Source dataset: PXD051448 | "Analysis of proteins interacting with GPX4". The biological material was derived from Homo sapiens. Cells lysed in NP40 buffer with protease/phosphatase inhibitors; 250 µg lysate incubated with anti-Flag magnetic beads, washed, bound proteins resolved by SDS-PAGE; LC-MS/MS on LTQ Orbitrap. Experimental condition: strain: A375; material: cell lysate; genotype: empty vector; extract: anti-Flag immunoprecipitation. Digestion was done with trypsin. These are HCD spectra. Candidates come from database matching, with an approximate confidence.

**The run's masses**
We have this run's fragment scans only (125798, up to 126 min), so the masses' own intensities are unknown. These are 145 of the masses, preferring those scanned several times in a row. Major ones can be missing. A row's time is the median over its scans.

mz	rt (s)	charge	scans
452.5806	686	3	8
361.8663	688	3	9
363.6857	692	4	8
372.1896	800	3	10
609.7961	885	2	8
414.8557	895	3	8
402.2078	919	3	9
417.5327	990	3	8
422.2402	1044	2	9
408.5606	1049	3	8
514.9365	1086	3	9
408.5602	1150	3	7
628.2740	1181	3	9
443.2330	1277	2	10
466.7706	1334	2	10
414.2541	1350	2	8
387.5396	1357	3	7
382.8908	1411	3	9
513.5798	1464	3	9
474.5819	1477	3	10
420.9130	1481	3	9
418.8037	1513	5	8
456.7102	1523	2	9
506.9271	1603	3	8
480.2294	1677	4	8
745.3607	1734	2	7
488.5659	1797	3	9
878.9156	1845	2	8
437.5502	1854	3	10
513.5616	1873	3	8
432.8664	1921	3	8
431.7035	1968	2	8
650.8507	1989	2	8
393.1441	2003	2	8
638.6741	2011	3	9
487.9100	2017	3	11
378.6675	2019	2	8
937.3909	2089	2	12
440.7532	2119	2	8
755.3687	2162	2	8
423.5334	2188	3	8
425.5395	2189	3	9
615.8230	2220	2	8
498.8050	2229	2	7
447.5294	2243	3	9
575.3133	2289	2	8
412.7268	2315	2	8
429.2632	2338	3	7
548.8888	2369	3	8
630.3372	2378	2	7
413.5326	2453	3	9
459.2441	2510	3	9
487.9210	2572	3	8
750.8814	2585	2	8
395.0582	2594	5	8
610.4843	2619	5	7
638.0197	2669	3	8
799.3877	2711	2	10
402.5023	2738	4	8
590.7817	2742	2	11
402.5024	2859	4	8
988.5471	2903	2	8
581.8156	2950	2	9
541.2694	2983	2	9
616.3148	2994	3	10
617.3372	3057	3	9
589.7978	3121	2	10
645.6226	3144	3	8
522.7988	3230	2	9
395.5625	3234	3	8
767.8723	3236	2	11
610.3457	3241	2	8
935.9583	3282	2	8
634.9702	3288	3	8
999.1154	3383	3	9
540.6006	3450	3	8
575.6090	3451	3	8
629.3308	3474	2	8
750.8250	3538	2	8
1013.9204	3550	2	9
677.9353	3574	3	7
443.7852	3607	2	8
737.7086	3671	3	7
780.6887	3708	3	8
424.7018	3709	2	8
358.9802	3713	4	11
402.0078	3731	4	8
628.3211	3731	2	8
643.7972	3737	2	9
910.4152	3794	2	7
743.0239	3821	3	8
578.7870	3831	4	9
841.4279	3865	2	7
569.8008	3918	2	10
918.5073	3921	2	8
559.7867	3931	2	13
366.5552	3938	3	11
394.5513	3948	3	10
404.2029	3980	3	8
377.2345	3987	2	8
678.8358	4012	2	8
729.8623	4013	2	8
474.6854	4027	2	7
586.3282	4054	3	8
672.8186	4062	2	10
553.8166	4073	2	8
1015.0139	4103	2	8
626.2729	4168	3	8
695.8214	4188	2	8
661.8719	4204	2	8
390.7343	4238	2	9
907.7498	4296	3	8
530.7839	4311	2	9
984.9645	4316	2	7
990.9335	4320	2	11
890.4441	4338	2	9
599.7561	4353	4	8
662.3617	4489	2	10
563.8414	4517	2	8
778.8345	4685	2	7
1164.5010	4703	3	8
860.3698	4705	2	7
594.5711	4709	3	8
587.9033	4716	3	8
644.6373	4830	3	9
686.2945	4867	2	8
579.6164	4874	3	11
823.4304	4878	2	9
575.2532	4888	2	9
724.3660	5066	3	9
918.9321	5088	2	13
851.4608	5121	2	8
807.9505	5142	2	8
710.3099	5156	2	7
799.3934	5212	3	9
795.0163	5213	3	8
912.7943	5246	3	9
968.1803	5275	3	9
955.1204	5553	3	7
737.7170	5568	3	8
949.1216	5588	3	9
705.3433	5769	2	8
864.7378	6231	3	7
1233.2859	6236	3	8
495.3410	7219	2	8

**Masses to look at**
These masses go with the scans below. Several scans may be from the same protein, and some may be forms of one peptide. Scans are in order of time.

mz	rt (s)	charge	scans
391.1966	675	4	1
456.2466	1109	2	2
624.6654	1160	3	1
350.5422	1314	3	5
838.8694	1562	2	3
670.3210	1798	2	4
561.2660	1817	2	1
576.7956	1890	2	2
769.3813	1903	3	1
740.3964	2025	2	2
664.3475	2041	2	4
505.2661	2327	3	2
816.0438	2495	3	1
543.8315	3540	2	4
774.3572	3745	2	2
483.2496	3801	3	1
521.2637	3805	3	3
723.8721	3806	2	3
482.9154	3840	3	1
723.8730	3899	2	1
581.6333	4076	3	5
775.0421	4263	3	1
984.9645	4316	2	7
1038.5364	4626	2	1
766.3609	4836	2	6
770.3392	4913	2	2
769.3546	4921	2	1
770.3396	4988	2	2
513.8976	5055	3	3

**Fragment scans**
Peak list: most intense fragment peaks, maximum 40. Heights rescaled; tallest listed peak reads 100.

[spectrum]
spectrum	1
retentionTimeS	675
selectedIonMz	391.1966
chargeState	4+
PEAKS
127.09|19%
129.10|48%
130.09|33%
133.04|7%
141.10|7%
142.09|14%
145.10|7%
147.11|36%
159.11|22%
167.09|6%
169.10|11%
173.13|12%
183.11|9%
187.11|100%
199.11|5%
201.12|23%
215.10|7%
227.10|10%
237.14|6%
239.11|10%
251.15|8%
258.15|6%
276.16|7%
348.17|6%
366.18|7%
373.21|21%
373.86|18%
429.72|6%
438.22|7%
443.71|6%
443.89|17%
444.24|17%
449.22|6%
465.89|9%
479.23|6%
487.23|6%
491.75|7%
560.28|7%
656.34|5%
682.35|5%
Candidate peptides:
1. DVEVHTAQTHAPEK	0.99
Assigned peaks: 129.10: y1-H2O | 130.09: y1-NH3 | 141.10: int. AP-CO | 147.11: y1 | 169.10: int. AP | 187.11: y3^2+ | 199.11: int. PE-CO | 215.10: b2 | 227.10: int. PE | 237.14: int. VH | 239.11: int. HT | 258.15: y2-H2O | 276.16: y2 | 348.17: int. EVH-H2O | 366.18: int. EVH | 373.21: y3 | 373.86: y10^3+ | 491.75: y9^2+ | 560.28: y10^2+ | 682.35: y6

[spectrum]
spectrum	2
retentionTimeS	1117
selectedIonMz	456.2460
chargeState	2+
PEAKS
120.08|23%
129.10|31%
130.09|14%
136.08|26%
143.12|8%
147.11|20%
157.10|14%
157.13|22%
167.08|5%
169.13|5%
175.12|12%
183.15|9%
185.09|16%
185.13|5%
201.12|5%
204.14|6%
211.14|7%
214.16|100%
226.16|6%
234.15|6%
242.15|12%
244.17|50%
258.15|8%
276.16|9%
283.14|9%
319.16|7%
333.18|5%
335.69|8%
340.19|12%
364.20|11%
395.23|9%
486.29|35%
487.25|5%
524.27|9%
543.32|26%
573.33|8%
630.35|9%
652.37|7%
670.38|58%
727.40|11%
Candidate peptides:
1. SPPGSLEPK	0.99
Assigned peaks: 129.10: y1-H2O | 130.09: y1-NH3 | 147.11: y1 | 157.10: a2 | 167.08: b2-H2O | 185.09: b2 | 226.16: y2-H2O | 244.17: y2 | 258.15: int. GSL | 340.19: int. LEP | 364.20: y7^2+ | 486.29: y4 | 573.33: y5 | 630.35: y6 | 727.40: y7

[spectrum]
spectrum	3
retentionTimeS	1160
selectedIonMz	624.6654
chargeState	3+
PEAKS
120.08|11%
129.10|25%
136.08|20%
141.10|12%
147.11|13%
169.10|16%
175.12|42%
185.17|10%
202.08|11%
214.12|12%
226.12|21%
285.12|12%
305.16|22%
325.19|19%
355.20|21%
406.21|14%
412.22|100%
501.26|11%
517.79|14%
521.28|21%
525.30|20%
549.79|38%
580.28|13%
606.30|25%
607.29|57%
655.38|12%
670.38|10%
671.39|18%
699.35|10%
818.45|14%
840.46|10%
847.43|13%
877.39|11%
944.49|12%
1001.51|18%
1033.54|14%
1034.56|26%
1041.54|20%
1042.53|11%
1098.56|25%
Candidate peptides:
1. GPLGDPGPRGPPGLPGTAMK	0.85
Assigned peaks: 129.10: y1-H2O | 147.11: y1 | 325.19: b4 | 501.26: b11^2+ | 549.79: b12^2+ | 847.43: b9 | 1001.51: b11 | 1098.56: b12

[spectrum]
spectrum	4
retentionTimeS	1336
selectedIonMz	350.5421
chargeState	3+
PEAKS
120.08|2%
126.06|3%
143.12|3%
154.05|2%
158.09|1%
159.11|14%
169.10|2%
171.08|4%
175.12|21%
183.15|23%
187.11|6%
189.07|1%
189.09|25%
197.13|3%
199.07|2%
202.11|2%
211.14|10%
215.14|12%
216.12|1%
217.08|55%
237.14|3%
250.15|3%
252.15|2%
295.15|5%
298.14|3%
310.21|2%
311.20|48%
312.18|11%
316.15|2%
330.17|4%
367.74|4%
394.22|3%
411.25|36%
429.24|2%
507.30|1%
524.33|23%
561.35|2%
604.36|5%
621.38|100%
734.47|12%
Candidate peptides:
1. VSELPIVHR	0.99
Assigned peaks: 158.09: y1-NH3 | 159.11: a2 | 169.10: b2-H2O | 175.12: y1 | 183.15: int. LP-CO | 187.11: b2 | 189.09: int. SE-CO | 199.07: int. SE-H2O | 211.14: int. LP | 217.08: int. SE | 237.14: int. VH | 295.15: y2-NH3 | 298.14: b3-H2O | 310.21: int. PIV | 311.20: y5^2+ | 312.18: y2 | 316.15: b3 | 330.17: int. SEL | 367.74: y6^2+ | 394.22: y3-NH3 | 411.25: y3 | 429.24: b4 | 507.30: y4-NH3 | 524.33: y4 | 604.36: y5-NH3 | 621.38: y5 | 734.47: y6

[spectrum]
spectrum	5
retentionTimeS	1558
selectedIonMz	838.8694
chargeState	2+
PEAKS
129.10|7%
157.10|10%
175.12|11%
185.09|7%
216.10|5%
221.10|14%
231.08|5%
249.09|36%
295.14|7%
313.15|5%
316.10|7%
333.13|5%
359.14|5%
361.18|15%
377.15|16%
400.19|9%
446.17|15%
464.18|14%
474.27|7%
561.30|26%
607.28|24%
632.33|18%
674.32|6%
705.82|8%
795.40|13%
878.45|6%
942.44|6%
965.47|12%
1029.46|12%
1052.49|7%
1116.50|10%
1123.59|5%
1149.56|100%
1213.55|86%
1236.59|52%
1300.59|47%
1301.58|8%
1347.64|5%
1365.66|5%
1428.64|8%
Candidate peptides:
1. M[Oxidation]TQSPSSM[Oxidation]YASLGER	0.99
Assigned peaks: 175.12: y1 | 185.09: b2-CH4SO | 216.10: int. QS | 221.10: a2 | 231.08: b2-H2O | 249.09: b2 | 313.15: b3-CH4SO | 359.14: b3-H2O | 361.18: y3 | 377.15: b3 | 400.19: b4-CH4SO | 446.17: b4-H2O | 464.18: b4 | 474.27: y4 | 561.30: y5 | 607.28: y11^2+ | 632.33: y6 | 705.82: y13-H2O^2+ | 795.40: y7 | 942.44: y8 | 965.47: y9-CH4SO | 1029.46: y9 | 1116.50: y10 | 1149.56: y11-CH4SO | 1213.55: y11 | 1236.59: y12-CH4SO | 1300.59: y12 | 1428.64: y13

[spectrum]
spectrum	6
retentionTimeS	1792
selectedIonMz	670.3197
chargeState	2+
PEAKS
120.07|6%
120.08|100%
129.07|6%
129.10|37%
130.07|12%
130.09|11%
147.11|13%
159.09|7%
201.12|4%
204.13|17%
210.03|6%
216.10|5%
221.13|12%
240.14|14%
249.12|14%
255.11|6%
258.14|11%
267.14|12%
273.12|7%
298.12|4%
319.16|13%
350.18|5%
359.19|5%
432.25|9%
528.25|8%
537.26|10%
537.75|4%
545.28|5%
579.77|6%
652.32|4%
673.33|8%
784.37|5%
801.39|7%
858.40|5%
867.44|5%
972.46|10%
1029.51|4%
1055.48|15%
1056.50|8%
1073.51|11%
Candidate peptides:
1. KETWQQGNTFT	0.99
Assigned peaks: 120.07: y1 | 120.08: imm F | 159.09: imm W | 216.10: int. NT | 240.14: b2-H2O | 249.12: y2-H2O | 258.14: b2 | 267.14: y2 | 273.12: int. GNT | 350.18: y3-H2O | 359.19: b3 | 528.25: b4-NH3 | 537.26: b9^2+ | 545.28: b4 | 673.33: b5 | 784.37: b6-NH3 | 801.39: b6 | 858.40: b7 | 972.46: b8 | 1055.48: b9-H2O | 1073.51: b9

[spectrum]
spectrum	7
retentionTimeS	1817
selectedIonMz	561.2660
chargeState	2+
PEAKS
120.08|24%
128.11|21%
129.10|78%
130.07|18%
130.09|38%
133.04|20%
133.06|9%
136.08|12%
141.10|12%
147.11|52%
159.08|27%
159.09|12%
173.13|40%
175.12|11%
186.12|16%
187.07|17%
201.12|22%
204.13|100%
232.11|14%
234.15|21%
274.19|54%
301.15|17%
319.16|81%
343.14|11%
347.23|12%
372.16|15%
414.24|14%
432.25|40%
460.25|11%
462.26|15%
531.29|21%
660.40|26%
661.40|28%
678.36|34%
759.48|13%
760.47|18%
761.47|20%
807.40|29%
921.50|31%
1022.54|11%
Candidate peptides:
1. DAQEFAADVR	0.99
Assigned peaks: 120.08: imm F | 159.08: a2 | 175.12: y1 | 187.07: b2 | 274.19: y2 | 460.25: y4 | 531.29: y5 | 678.36: y6 | 807.40: y7

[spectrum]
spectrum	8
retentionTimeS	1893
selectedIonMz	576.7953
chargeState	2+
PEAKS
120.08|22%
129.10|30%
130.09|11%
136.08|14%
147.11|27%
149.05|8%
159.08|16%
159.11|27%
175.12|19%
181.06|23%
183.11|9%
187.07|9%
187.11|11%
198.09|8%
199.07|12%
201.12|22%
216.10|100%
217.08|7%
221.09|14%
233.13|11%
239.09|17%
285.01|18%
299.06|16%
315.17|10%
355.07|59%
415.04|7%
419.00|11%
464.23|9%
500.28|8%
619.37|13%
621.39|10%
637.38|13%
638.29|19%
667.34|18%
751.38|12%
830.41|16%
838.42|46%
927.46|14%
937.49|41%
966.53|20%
Candidate peptides:
1. SQVSITC[Carbamidomethyl]MVK	0.99
Assigned peaks: 129.10: y1-H2O | 130.09: y1-NH3 | 147.11: y1 | 198.09: b2-H2O | 199.07: b2-NH3 | 216.10: b2 | 315.17: b3 | 751.38: y6 | 838.42: y7 | 937.49: y8

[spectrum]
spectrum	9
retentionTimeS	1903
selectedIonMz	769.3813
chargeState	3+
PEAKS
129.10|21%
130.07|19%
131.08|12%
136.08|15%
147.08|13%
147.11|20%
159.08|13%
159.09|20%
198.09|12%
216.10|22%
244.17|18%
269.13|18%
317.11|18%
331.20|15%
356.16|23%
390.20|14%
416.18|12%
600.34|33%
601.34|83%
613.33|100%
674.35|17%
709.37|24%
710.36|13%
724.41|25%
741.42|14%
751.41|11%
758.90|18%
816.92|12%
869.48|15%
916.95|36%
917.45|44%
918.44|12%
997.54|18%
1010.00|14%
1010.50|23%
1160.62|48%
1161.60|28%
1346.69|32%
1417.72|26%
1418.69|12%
Candidate peptides:
1. ASQDVSTTVAWYQQKPGQSPK	0.90
Assigned peaks: 129.10: y1-H2O | 131.08: a2 | 136.08: imm Y | 147.11: y1 | 159.08: b2 | 159.09: imm W | 198.09: int. SQ-H2O | 216.10: int. SQ | 244.17: y2 | 269.13: b3-H2O | 331.20: y3 | 613.33: y6 | 709.37: y12^2+ | 724.41: y7-NH3 | 741.42: y7 | 758.90: y13^2+ | 869.48: y8 | 997.54: y9 | 1010.50: y18^2+ | 1160.62: y10 | 1346.69: y11 | 1417.72: y12

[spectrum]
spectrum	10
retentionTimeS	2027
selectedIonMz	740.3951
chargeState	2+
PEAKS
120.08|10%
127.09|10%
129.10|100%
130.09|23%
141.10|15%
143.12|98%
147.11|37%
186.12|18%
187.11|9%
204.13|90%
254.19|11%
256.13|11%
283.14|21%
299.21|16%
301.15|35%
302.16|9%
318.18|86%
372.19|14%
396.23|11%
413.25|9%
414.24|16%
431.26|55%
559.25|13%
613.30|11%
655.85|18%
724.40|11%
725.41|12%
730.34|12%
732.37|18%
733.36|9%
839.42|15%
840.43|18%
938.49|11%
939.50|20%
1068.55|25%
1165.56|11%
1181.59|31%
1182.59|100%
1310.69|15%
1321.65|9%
Candidate peptides:
1. [Carbamidomethyl]-IKNEVDSTLTFR	0.20
2. IK[Carbamidomethyl]NEVDSTLTFR	0.15
Assigned peaks (best match): 120.08: imm F | 143.12: a1 | 299.21: b2 | 396.23: b3-NH3 | 413.25: b3 | 724.40: y6 | 839.42: y7 | 938.49: y8 | 1181.59: y10

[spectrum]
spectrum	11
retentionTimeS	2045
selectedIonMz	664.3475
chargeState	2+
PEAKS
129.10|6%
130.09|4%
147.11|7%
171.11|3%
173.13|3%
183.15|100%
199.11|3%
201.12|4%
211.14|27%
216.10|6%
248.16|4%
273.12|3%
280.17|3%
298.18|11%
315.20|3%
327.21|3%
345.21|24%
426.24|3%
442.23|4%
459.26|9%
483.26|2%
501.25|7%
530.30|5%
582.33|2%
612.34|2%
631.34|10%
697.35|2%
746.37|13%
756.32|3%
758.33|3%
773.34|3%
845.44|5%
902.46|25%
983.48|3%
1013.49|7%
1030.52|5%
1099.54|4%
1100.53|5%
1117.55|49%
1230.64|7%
Candidate peptides:
1. PISQGVDTANPTK	0.99
Assigned peaks: 129.10: y1-H2O | 130.09: y1-NH3 | 147.11: y1 | 171.11: int. PT-CO | 173.13: int. IS-CO | 183.15: a2 | 199.11: int. PT | 201.12: int. IS | 211.14: b2 | 216.10: int. SQ | 248.16: y2 | 273.12: int. SQG | 280.17: b3-H2O | 298.18: b3 | 327.21: y3-H2O | 345.21: y3 | 442.23: y4-NH3 | 459.26: y4 | 483.26: b5 | 530.30: y5 | 582.33: b6 | 631.34: y6 | 697.35: b7 | 746.37: y7 | 845.44: y8 | 902.46: y9 | 983.48: b10 | 1013.49: y10-NH3 | 1030.52: y10 | 1099.54: y11-H2O | 1100.53: y11-NH3 | 1117.55: y11 | 1230.64: y12

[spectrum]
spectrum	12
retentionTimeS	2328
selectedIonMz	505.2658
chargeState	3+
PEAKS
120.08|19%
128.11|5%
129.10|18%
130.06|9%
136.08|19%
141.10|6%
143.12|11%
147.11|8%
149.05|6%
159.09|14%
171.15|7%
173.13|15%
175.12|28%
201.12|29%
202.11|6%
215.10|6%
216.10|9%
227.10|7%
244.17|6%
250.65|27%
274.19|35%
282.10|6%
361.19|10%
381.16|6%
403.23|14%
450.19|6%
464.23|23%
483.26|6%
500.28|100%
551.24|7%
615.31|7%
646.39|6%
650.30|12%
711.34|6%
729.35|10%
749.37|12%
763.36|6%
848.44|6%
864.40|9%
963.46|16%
Candidate peptides:
1. NLLHVTDTGVGMTR	0.60
Assigned peaks: 175.12: y1 | 361.19: y7^2+ | 464.23: y4

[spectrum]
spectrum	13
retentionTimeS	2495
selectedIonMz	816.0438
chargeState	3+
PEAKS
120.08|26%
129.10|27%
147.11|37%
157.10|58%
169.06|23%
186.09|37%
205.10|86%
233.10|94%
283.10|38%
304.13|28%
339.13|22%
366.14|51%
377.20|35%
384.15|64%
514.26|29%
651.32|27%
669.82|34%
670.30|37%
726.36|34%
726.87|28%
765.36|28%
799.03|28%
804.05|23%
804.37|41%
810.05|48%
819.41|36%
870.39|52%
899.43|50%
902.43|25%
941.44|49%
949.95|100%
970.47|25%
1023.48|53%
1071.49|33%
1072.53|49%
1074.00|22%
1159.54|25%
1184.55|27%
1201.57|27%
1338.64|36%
Candidate peptides:
1. QGNTFTC[Carbamidomethyl]SVLHEGLHNHHTEK	0.90
Assigned peaks: 120.08: imm F | 129.10: y1-H2O | 147.11: y1 | 169.06: b2-NH3 | 186.09: b2 | 283.10: b3-NH3 | 377.20: y3 | 384.15: b4-NH3 | 514.26: y4 | 651.32: y5 | 669.82: y11^2+ | 726.36: y12^2+ | 765.36: y6 | 810.05: parent-H2O^3+ | 819.41: y14^2+ | 899.43: y15^2+ | 902.43: y7 | 941.44: y16-NH3^2+ | 949.95: y16^2+ | 1023.48: y17^2+ | 1072.53: y9 | 1074.00: y18^2+ | 1159.54: y20^2+ | 1184.55: y10-NH3 | 1201.57: y10 | 1338.64: y11

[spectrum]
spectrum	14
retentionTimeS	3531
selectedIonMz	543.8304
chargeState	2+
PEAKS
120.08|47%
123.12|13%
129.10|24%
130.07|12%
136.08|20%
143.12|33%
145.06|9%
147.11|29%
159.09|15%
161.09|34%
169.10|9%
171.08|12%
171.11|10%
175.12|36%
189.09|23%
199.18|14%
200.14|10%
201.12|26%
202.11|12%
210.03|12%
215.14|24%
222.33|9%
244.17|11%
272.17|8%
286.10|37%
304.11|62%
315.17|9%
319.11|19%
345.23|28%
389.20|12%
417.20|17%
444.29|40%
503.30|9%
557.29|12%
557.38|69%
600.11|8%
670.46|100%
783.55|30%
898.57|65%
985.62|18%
Candidate peptides:
1. TSDIILVGLR	0.99
Assigned peaks: 143.12: int. GL-CO | 161.09: a2 | 171.08: b2-H2O | 171.11: int. GL | 175.12: y1 | 189.09: b2 | 286.10: b3-H2O | 304.11: b3 | 345.23: y3 | 389.20: a4 | 417.20: b4 | 444.29: y4 | 557.38: y5 | 670.46: y6 | 783.55: y7 | 898.57: y8 | 985.62: y9

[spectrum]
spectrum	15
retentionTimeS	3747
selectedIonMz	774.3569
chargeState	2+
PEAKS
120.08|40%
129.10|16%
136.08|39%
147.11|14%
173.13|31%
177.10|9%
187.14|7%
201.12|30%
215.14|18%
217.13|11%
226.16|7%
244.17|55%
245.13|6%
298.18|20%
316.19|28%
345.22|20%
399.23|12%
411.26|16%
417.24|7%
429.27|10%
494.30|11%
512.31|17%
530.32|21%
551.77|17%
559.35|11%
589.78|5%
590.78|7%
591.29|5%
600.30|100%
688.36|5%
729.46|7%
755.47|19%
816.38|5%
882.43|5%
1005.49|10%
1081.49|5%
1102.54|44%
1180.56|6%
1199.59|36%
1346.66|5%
Candidate peptides: not identified

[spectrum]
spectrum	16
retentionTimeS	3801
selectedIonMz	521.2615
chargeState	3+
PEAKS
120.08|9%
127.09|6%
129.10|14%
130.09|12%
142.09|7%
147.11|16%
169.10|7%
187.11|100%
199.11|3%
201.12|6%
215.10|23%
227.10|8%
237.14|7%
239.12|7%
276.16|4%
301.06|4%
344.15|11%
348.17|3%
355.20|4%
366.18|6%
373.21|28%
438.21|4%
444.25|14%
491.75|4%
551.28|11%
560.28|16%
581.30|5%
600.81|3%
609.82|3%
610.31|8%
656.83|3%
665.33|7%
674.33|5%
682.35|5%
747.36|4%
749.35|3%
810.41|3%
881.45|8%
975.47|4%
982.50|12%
The same neutral mass as scan 1, in a different charge state, but 52 min later. Recurring here: that scan's b2, y1, y2, y3, y3^2+, y6, y9^2+ and y10^2+.
Candidate peptides:
1. DVEVHTAQTHAPEK	0.99
Assigned peaks: 129.10: y1-H2O | 130.09: y1-NH3 | 147.11: y1 | 169.10: int. AP | 187.11: y3^2+ | 199.11: int. PE-CO | 215.10: b2 | 227.10: int. PE | 237.14: int. VH | 239.12: int. HT | 276.16: y2 | 344.15: b3 | 355.20: y3-H2O | 366.18: int. EVH | 373.21: y3 | 438.21: int. HTAQ | 444.25: y4 | 491.75: y9^2+ | 551.28: y10-H2O^2+ | 560.28: y10^2+ | 581.30: y5 | 600.81: y11-H2O^2+ | 609.82: y11^2+ | 665.33: y6-NH3 | 674.33: y12^2+ | 682.35: y6 | 810.41: y7 | 881.45: y8 | 982.50: y9

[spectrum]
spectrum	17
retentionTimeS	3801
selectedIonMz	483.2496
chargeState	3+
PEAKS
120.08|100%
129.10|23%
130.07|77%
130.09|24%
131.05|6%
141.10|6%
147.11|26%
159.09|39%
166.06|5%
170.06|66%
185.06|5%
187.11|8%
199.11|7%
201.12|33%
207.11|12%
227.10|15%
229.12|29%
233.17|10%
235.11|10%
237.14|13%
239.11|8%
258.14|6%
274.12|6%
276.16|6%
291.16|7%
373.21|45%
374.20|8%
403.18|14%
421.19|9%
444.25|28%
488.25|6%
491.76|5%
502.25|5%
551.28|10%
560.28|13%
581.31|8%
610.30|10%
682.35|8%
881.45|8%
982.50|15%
Candidate peptides:
1. VSWSPVPGATQYR	0.45
2. SVEKENVAVESEK	0.20
Assigned peaks (best match): 159.09: imm W | 187.11: b2 | 881.45: b9 | 982.50: b10

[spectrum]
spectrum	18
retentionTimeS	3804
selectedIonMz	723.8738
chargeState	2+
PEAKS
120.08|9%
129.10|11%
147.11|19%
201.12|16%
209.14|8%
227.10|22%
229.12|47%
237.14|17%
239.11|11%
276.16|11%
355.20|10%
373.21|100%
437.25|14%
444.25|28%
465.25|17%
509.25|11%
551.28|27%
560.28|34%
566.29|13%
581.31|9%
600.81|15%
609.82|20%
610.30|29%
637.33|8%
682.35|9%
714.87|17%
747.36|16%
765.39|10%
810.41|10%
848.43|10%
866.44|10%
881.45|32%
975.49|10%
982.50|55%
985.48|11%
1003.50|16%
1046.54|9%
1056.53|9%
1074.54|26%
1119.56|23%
Compared with scan 1, the neutral mass is about 115.02 Da lighter. The peaks in common include that scan's y1, y2, y3, y6 and y10^2+.
Candidate peptides:
1. VEVHTAQTHAPEK	0.99
Assigned peaks: 129.10: y1-H2O | 147.11: y1 | 201.12: a2 | 209.14: int. VH-CO | 227.10: int. PE | 229.12: b2 | 237.14: int. VH | 239.11: int. HT | 276.16: y2 | 355.20: y3-H2O | 373.21: y3 | 437.25: a4 | 444.25: y4 | 465.25: b4 | 551.28: y10-H2O^2+ | 560.28: y10^2+ | 566.29: b5 | 581.31: y5 | 600.81: y11-H2O^2+ | 609.82: y11^2+ | 637.33: b6 | 682.35: y6 | 714.87: parent-H2O^2+ | 765.39: b7 | 810.41: y7 | 848.43: b8-H2O | 866.44: b8 | 881.45: y8 | 982.50: y9 | 985.48: b9-H2O | 1003.50: b9 | 1046.54: a10 | 1056.53: b10-H2O | 1074.54: b10 | 1119.56: y10

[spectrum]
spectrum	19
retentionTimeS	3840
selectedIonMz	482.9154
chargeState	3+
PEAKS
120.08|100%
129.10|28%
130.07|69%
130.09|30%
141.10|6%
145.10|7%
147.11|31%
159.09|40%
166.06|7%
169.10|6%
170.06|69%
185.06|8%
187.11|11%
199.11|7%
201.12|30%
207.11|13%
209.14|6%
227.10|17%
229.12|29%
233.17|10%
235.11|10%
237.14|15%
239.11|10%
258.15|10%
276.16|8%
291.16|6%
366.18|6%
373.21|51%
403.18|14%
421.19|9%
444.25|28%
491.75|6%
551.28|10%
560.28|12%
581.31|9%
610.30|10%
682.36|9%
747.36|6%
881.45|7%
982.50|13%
Same neutral mass as scan 18, in a different charge state. The peaks in common include scan 18's y2, y3, y4, y5, y6, y8, y9 and y10^2+.
Candidate peptides:
1. VEVHTAQTHAPEK	0.99
Assigned peaks: 129.10: y1-H2O | 130.09: y1-NH3 | 141.10: int. AP-CO | 147.11: y1 | 169.10: int. AP | 187.11: y3^2+ | 199.11: int. PE-CO | 201.12: a2 | 209.14: int. VH-CO | 227.10: int. PE | 229.12: b2 | 237.14: int. VH | 239.11: int. HT | 258.15: y2-H2O | 276.16: y2 | 291.16: y5^2+ | 366.18: int. EVH | 373.21: y3 | 444.25: y4 | 491.75: y9^2+ | 551.28: y10-H2O^2+ | 560.28: y10^2+ | 581.31: y5 | 682.36: y6 | 881.45: y8 | 982.50: y9

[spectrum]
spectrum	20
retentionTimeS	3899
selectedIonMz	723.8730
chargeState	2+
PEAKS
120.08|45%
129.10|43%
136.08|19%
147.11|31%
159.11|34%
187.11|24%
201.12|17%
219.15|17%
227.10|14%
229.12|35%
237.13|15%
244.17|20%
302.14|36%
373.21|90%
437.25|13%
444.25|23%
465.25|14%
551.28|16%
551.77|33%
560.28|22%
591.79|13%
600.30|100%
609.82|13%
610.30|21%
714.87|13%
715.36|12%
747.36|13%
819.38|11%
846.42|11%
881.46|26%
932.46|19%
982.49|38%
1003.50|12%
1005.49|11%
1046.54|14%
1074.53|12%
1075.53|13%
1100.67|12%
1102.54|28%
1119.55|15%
Same precursor as scan 18, but 2 min later. The peaks in common include scan 18's y1, y3, y4, y8, y9, y10, y10^2+ and y11^2+.
Candidate peptides:
1. VEVHTAQTHAPEK	0.99
Assigned peaks: 129.10: y1-H2O | 147.11: y1 | 201.12: a2 | 227.10: int. PE | 229.12: b2 | 237.13: int. VH | 373.21: y3 | 437.25: a4 | 444.25: y4 | 465.25: b4 | 551.28: y10-H2O^2+ | 551.77: y10-NH3^2+ | 560.28: y10^2+ | 609.82: y11^2+ | 714.87: parent-H2O^2+ | 715.36: parent-NH3^2+ | 881.46: y8 | 982.49: y9 | 1003.50: b9 | 1046.54: a10 | 1074.53: b10 | 1075.53: b10 M+1 | 1102.54: y10-NH3 | 1119.55: y10

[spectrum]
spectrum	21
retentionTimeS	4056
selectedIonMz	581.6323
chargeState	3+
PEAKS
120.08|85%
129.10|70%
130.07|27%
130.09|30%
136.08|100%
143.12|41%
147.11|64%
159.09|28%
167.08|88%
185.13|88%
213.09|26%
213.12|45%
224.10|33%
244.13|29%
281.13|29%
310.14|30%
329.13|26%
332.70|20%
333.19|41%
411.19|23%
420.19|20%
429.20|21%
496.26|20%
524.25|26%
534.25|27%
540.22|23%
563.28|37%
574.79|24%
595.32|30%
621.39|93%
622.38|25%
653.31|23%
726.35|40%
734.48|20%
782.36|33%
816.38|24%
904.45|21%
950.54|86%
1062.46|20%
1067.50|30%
Candidate peptides:
1. VKGFYPPDIYTEWK	0.90
Assigned peaks: 120.08: imm F | 129.10: y1-H2O | 130.09: y1-NH3 | 136.08: imm Y | 147.11: y1 | 159.09: imm W | 310.14: int. PPD | 333.19: y2 | 563.28: y4 | 574.79: y9^2+ | 595.32: b5 | 726.35: y5 | 904.45: b8

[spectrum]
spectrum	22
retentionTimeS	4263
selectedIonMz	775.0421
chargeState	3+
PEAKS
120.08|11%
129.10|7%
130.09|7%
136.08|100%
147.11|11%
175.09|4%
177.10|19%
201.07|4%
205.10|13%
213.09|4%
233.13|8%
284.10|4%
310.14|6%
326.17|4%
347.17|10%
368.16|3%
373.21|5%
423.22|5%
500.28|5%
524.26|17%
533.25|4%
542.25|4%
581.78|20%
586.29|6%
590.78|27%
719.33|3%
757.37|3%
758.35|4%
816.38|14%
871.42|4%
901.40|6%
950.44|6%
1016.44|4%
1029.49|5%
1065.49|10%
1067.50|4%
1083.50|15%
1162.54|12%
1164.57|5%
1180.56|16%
Candidate peptides:
1. IYFM[Dioxidation]AGSSRKEAESSPFVER	0.25
2. LFSSQYGKMANKANTSGDFEK	0.05
Assigned peaks (best match): 120.08: imm F | 136.08: imm Y | 950.44: y8

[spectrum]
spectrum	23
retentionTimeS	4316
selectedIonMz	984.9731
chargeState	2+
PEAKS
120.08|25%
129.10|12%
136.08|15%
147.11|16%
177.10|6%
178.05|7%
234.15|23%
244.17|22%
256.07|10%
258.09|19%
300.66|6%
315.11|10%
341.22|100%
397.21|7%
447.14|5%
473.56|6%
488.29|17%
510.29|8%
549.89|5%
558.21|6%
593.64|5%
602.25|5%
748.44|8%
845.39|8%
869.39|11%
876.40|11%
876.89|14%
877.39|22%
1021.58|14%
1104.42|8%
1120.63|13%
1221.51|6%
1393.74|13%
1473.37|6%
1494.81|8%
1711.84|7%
Candidate peptides:
1. PC[Carbamidomethyl]GC[Carbamidomethyl]TGSEVSSVFIFPPK	0.90
Assigned peaks: 120.08: imm F | 129.10: y1-H2O | 147.11: y1 | 244.17: y2 | 258.09: b2 | 315.11: b3 | 341.22: y3 | 488.29: y4 | 748.44: y6 | 1021.58: y9 | 1104.42: b11-H2O | 1120.63: y10 | 1393.74: y13 | 1494.81: y14 | 1711.84: y16

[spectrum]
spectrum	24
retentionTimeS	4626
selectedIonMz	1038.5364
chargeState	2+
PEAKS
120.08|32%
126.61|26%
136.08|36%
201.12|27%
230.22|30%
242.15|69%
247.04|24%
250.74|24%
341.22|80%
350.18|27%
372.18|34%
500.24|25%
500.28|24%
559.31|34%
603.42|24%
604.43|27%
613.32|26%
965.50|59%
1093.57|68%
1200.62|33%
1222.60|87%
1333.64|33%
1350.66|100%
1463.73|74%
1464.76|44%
Candidate peptides:
1. EELQLLQEQGSYVGEVVR	0.90
Assigned peaks: 136.08: imm Y | 242.15: int. LQ | 372.18: b3 | 500.24: b4 | 559.31: y5 | 613.32: b5 | 965.50: y9 | 1093.57: y10 | 1222.60: y11 | 1333.64: y12-NH3 | 1350.66: y12 | 1463.73: y13

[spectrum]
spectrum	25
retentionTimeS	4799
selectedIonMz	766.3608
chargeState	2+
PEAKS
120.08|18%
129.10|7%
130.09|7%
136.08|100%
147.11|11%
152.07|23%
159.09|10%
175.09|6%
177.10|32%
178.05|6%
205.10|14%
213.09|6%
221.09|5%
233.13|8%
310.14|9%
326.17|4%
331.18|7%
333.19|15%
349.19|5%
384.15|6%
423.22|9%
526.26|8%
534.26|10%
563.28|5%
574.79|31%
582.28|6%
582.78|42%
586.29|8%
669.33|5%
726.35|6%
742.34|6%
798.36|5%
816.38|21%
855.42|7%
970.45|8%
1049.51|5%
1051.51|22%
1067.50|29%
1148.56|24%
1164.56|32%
Candidate peptides: unidentified

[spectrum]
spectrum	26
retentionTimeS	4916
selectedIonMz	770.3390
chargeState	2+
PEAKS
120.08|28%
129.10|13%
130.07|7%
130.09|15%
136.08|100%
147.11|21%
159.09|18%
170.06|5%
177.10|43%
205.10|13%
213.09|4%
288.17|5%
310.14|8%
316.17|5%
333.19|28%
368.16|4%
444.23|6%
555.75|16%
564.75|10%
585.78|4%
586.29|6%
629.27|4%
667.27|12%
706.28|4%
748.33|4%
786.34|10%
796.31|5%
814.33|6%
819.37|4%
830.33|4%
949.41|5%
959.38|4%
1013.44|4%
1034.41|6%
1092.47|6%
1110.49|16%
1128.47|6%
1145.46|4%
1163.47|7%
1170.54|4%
Candidate peptides:
1. GFYPPDIYTEWK plus an aluminium ion in place of three protons (+23.958 Da), site not determined	0.40
Assigned peaks: 120.08: imm F | 129.10: y1-H2O | 130.09: y1-NH3 | 136.08: imm Y | 147.11: y1 | 159.09: imm W | 177.10: a2 | 205.10: b2 | 316.17: y2-NH3 | 333.19: y2 | 368.16: b3 | 444.23: y3-H2O | 786.34: a7 | 814.33: b7 | 959.38: b8-H2O

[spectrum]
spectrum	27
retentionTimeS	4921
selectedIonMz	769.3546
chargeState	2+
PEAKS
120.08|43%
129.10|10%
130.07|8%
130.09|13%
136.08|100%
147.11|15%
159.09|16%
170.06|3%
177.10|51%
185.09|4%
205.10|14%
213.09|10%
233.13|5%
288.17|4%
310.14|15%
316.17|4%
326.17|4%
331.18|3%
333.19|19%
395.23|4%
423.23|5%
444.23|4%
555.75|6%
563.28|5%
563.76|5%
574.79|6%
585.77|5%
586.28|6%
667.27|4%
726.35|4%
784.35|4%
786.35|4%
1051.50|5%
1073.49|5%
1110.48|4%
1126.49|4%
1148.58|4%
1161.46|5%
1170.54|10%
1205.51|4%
Against scan 21, this peptide measures about 205.18 Da lighter. Shared peaks include that scan's y1, y2, y4 and y5.
Candidate peptides:
1. GFYPPDIYTEWK plus a sodium ion in place of a proton (+21.982 Da), site not determined	0.90
Assigned peaks: 120.08: imm F | 129.10: y1-H2O | 130.09: y1-NH3 | 136.08: imm Y | 147.11: y1 | 159.09: imm W | 177.10: a2 | 205.10: b2 | 316.17: y2-NH3 | 333.19: y2 | 444.23: y3-H2O | 563.28: y4 | 585.77: y9^2+ | 726.35: y5 | 1073.49: y8 | 1170.54: y9 | 1205.51: b10

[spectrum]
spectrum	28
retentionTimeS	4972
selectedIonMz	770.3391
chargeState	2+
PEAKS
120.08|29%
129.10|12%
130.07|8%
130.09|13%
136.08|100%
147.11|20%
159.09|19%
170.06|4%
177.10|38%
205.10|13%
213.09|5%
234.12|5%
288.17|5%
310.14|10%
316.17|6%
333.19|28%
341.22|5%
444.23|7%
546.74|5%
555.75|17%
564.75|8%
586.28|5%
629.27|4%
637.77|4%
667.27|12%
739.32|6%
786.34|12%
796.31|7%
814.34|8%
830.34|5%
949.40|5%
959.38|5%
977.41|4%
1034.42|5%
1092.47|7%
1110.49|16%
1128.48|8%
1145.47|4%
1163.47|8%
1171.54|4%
Candidate peptides:
1. GFYPPDIYTEWK + an aluminium ion in place of three protons (+23.958 Da) (site open)	0.40
Assigned peaks: 120.08: imm F | 129.10: y1-H2O | 130.09: y1-NH3 | 136.08: imm Y | 147.11: y1 | 159.09: imm W | 177.10: a2 | 205.10: b2 | 316.17: y2-NH3 | 333.19: y2 | 444.23: y3-H2O | 786.34: a7 | 814.34: b7 | 949.40: a8 | 959.38: b8-H2O | 977.41: b8

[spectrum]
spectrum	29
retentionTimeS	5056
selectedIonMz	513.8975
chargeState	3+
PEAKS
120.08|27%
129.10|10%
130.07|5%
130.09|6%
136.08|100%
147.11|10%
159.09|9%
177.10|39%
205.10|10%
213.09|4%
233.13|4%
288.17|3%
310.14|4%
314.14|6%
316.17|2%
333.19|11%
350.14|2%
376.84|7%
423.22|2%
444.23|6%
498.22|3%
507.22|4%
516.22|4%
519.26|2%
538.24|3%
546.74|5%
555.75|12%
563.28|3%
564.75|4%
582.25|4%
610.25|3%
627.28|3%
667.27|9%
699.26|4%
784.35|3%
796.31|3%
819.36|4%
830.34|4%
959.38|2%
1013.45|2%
Candidate peptides:
1. GFYPPDIYTEWK + an aluminium ion in place of three protons (+23.958 Da) (site open)	0.40
Assigned peaks: 120.08: imm F | 129.10: y1-H2O | 130.09: y1-NH3 | 136.08: imm Y | 147.11: y1 | 159.09: imm W | 177.10: a2 | 205.10: b2 | 316.17: y2-NH3 | 333.19: y2 | 444.23: y3-H2O | 538.24: y8^2+ | 563.28: y4 | 610.25: int. PPD[Cation:Al]IY

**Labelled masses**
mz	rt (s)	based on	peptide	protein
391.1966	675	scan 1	DVEVHTAQTHAPEK	-
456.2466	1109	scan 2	SPPGSLEPK	BRD2
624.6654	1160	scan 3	GPLGDPGPRGPPGLPGTAMK	COL7A1
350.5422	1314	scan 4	VSELPIVHR	-
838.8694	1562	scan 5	M[Oxidation]TQSPSSM[Oxidation]YASLGER	-
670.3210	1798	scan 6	KETWQQGNTFT	-
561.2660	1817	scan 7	DAQEFAADVR	BRD2
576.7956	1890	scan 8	SQVSITC[Carbamidomethyl]MVK	-
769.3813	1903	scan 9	ASQDVSTTVAWYQQKPGQSPK	-
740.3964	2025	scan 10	[Carbamidomethyl]-IKNEVDSTLTFR (only a guess)	SDHB, if the peptide is right
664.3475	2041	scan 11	PISQGVDTANPTK	-
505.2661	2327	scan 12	NLLHVTDTGVGMTR (uncertain)	HSP90B1, if the peptide is right
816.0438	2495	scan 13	QGNTFTC[Carbamidomethyl]SVLHEGLHNHHTEK	-
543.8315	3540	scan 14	TSDIILVGLR	EIF1AX (or a close relative)
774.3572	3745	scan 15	unknown	-
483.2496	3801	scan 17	VSWSPVPGATQYR (only a guess)	COL7A1, if the peptide is right
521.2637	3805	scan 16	DVEVHTAQTHAPEK	-
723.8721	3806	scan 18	VEVHTAQTHAPEK	-
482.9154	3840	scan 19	VEVHTAQTHAPEK	-
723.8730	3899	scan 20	VEVHTAQTHAPEK	-
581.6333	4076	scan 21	VKGFYPPDIYTEWK	-
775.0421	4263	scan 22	IYFM[Dioxidation]AGSSRKEAESSPFVER (only a guess)	HSP90B1, if the peptide is right
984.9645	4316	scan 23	PC[Carbamidomethyl]GC[Carbamidomethyl]TGSEVSSVFIFPPK	-
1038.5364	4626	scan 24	EELQLLQEQGSYVGEVVR	PSMC5
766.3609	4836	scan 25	unknown	-
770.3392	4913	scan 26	GFYPPDIYTEWK plus an aluminium ion in place of three protons (+23.958 Da), site not determined (only a guess)	-
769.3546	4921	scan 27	GFYPPDIYTEWK + a sodium ion in place of a proton (+21.982 Da) (site open)	-
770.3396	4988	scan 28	GFYPPDIYTEWK and an aluminium ion in place of three protons (+23.958 Da), position not fixed by the fragments (only a guess)	-
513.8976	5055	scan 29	GFYPPDIYTEWK with an aluminium ion in place of three protons (+23.958 Da) (unlocalised) (only a guess)	-

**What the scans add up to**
- Scans 2 and 7: 2 peptides of Bromodomain-containing protein 2 (BRD2, P25440). These scans cover residues 301-309 and 410-419 of its 801 residues.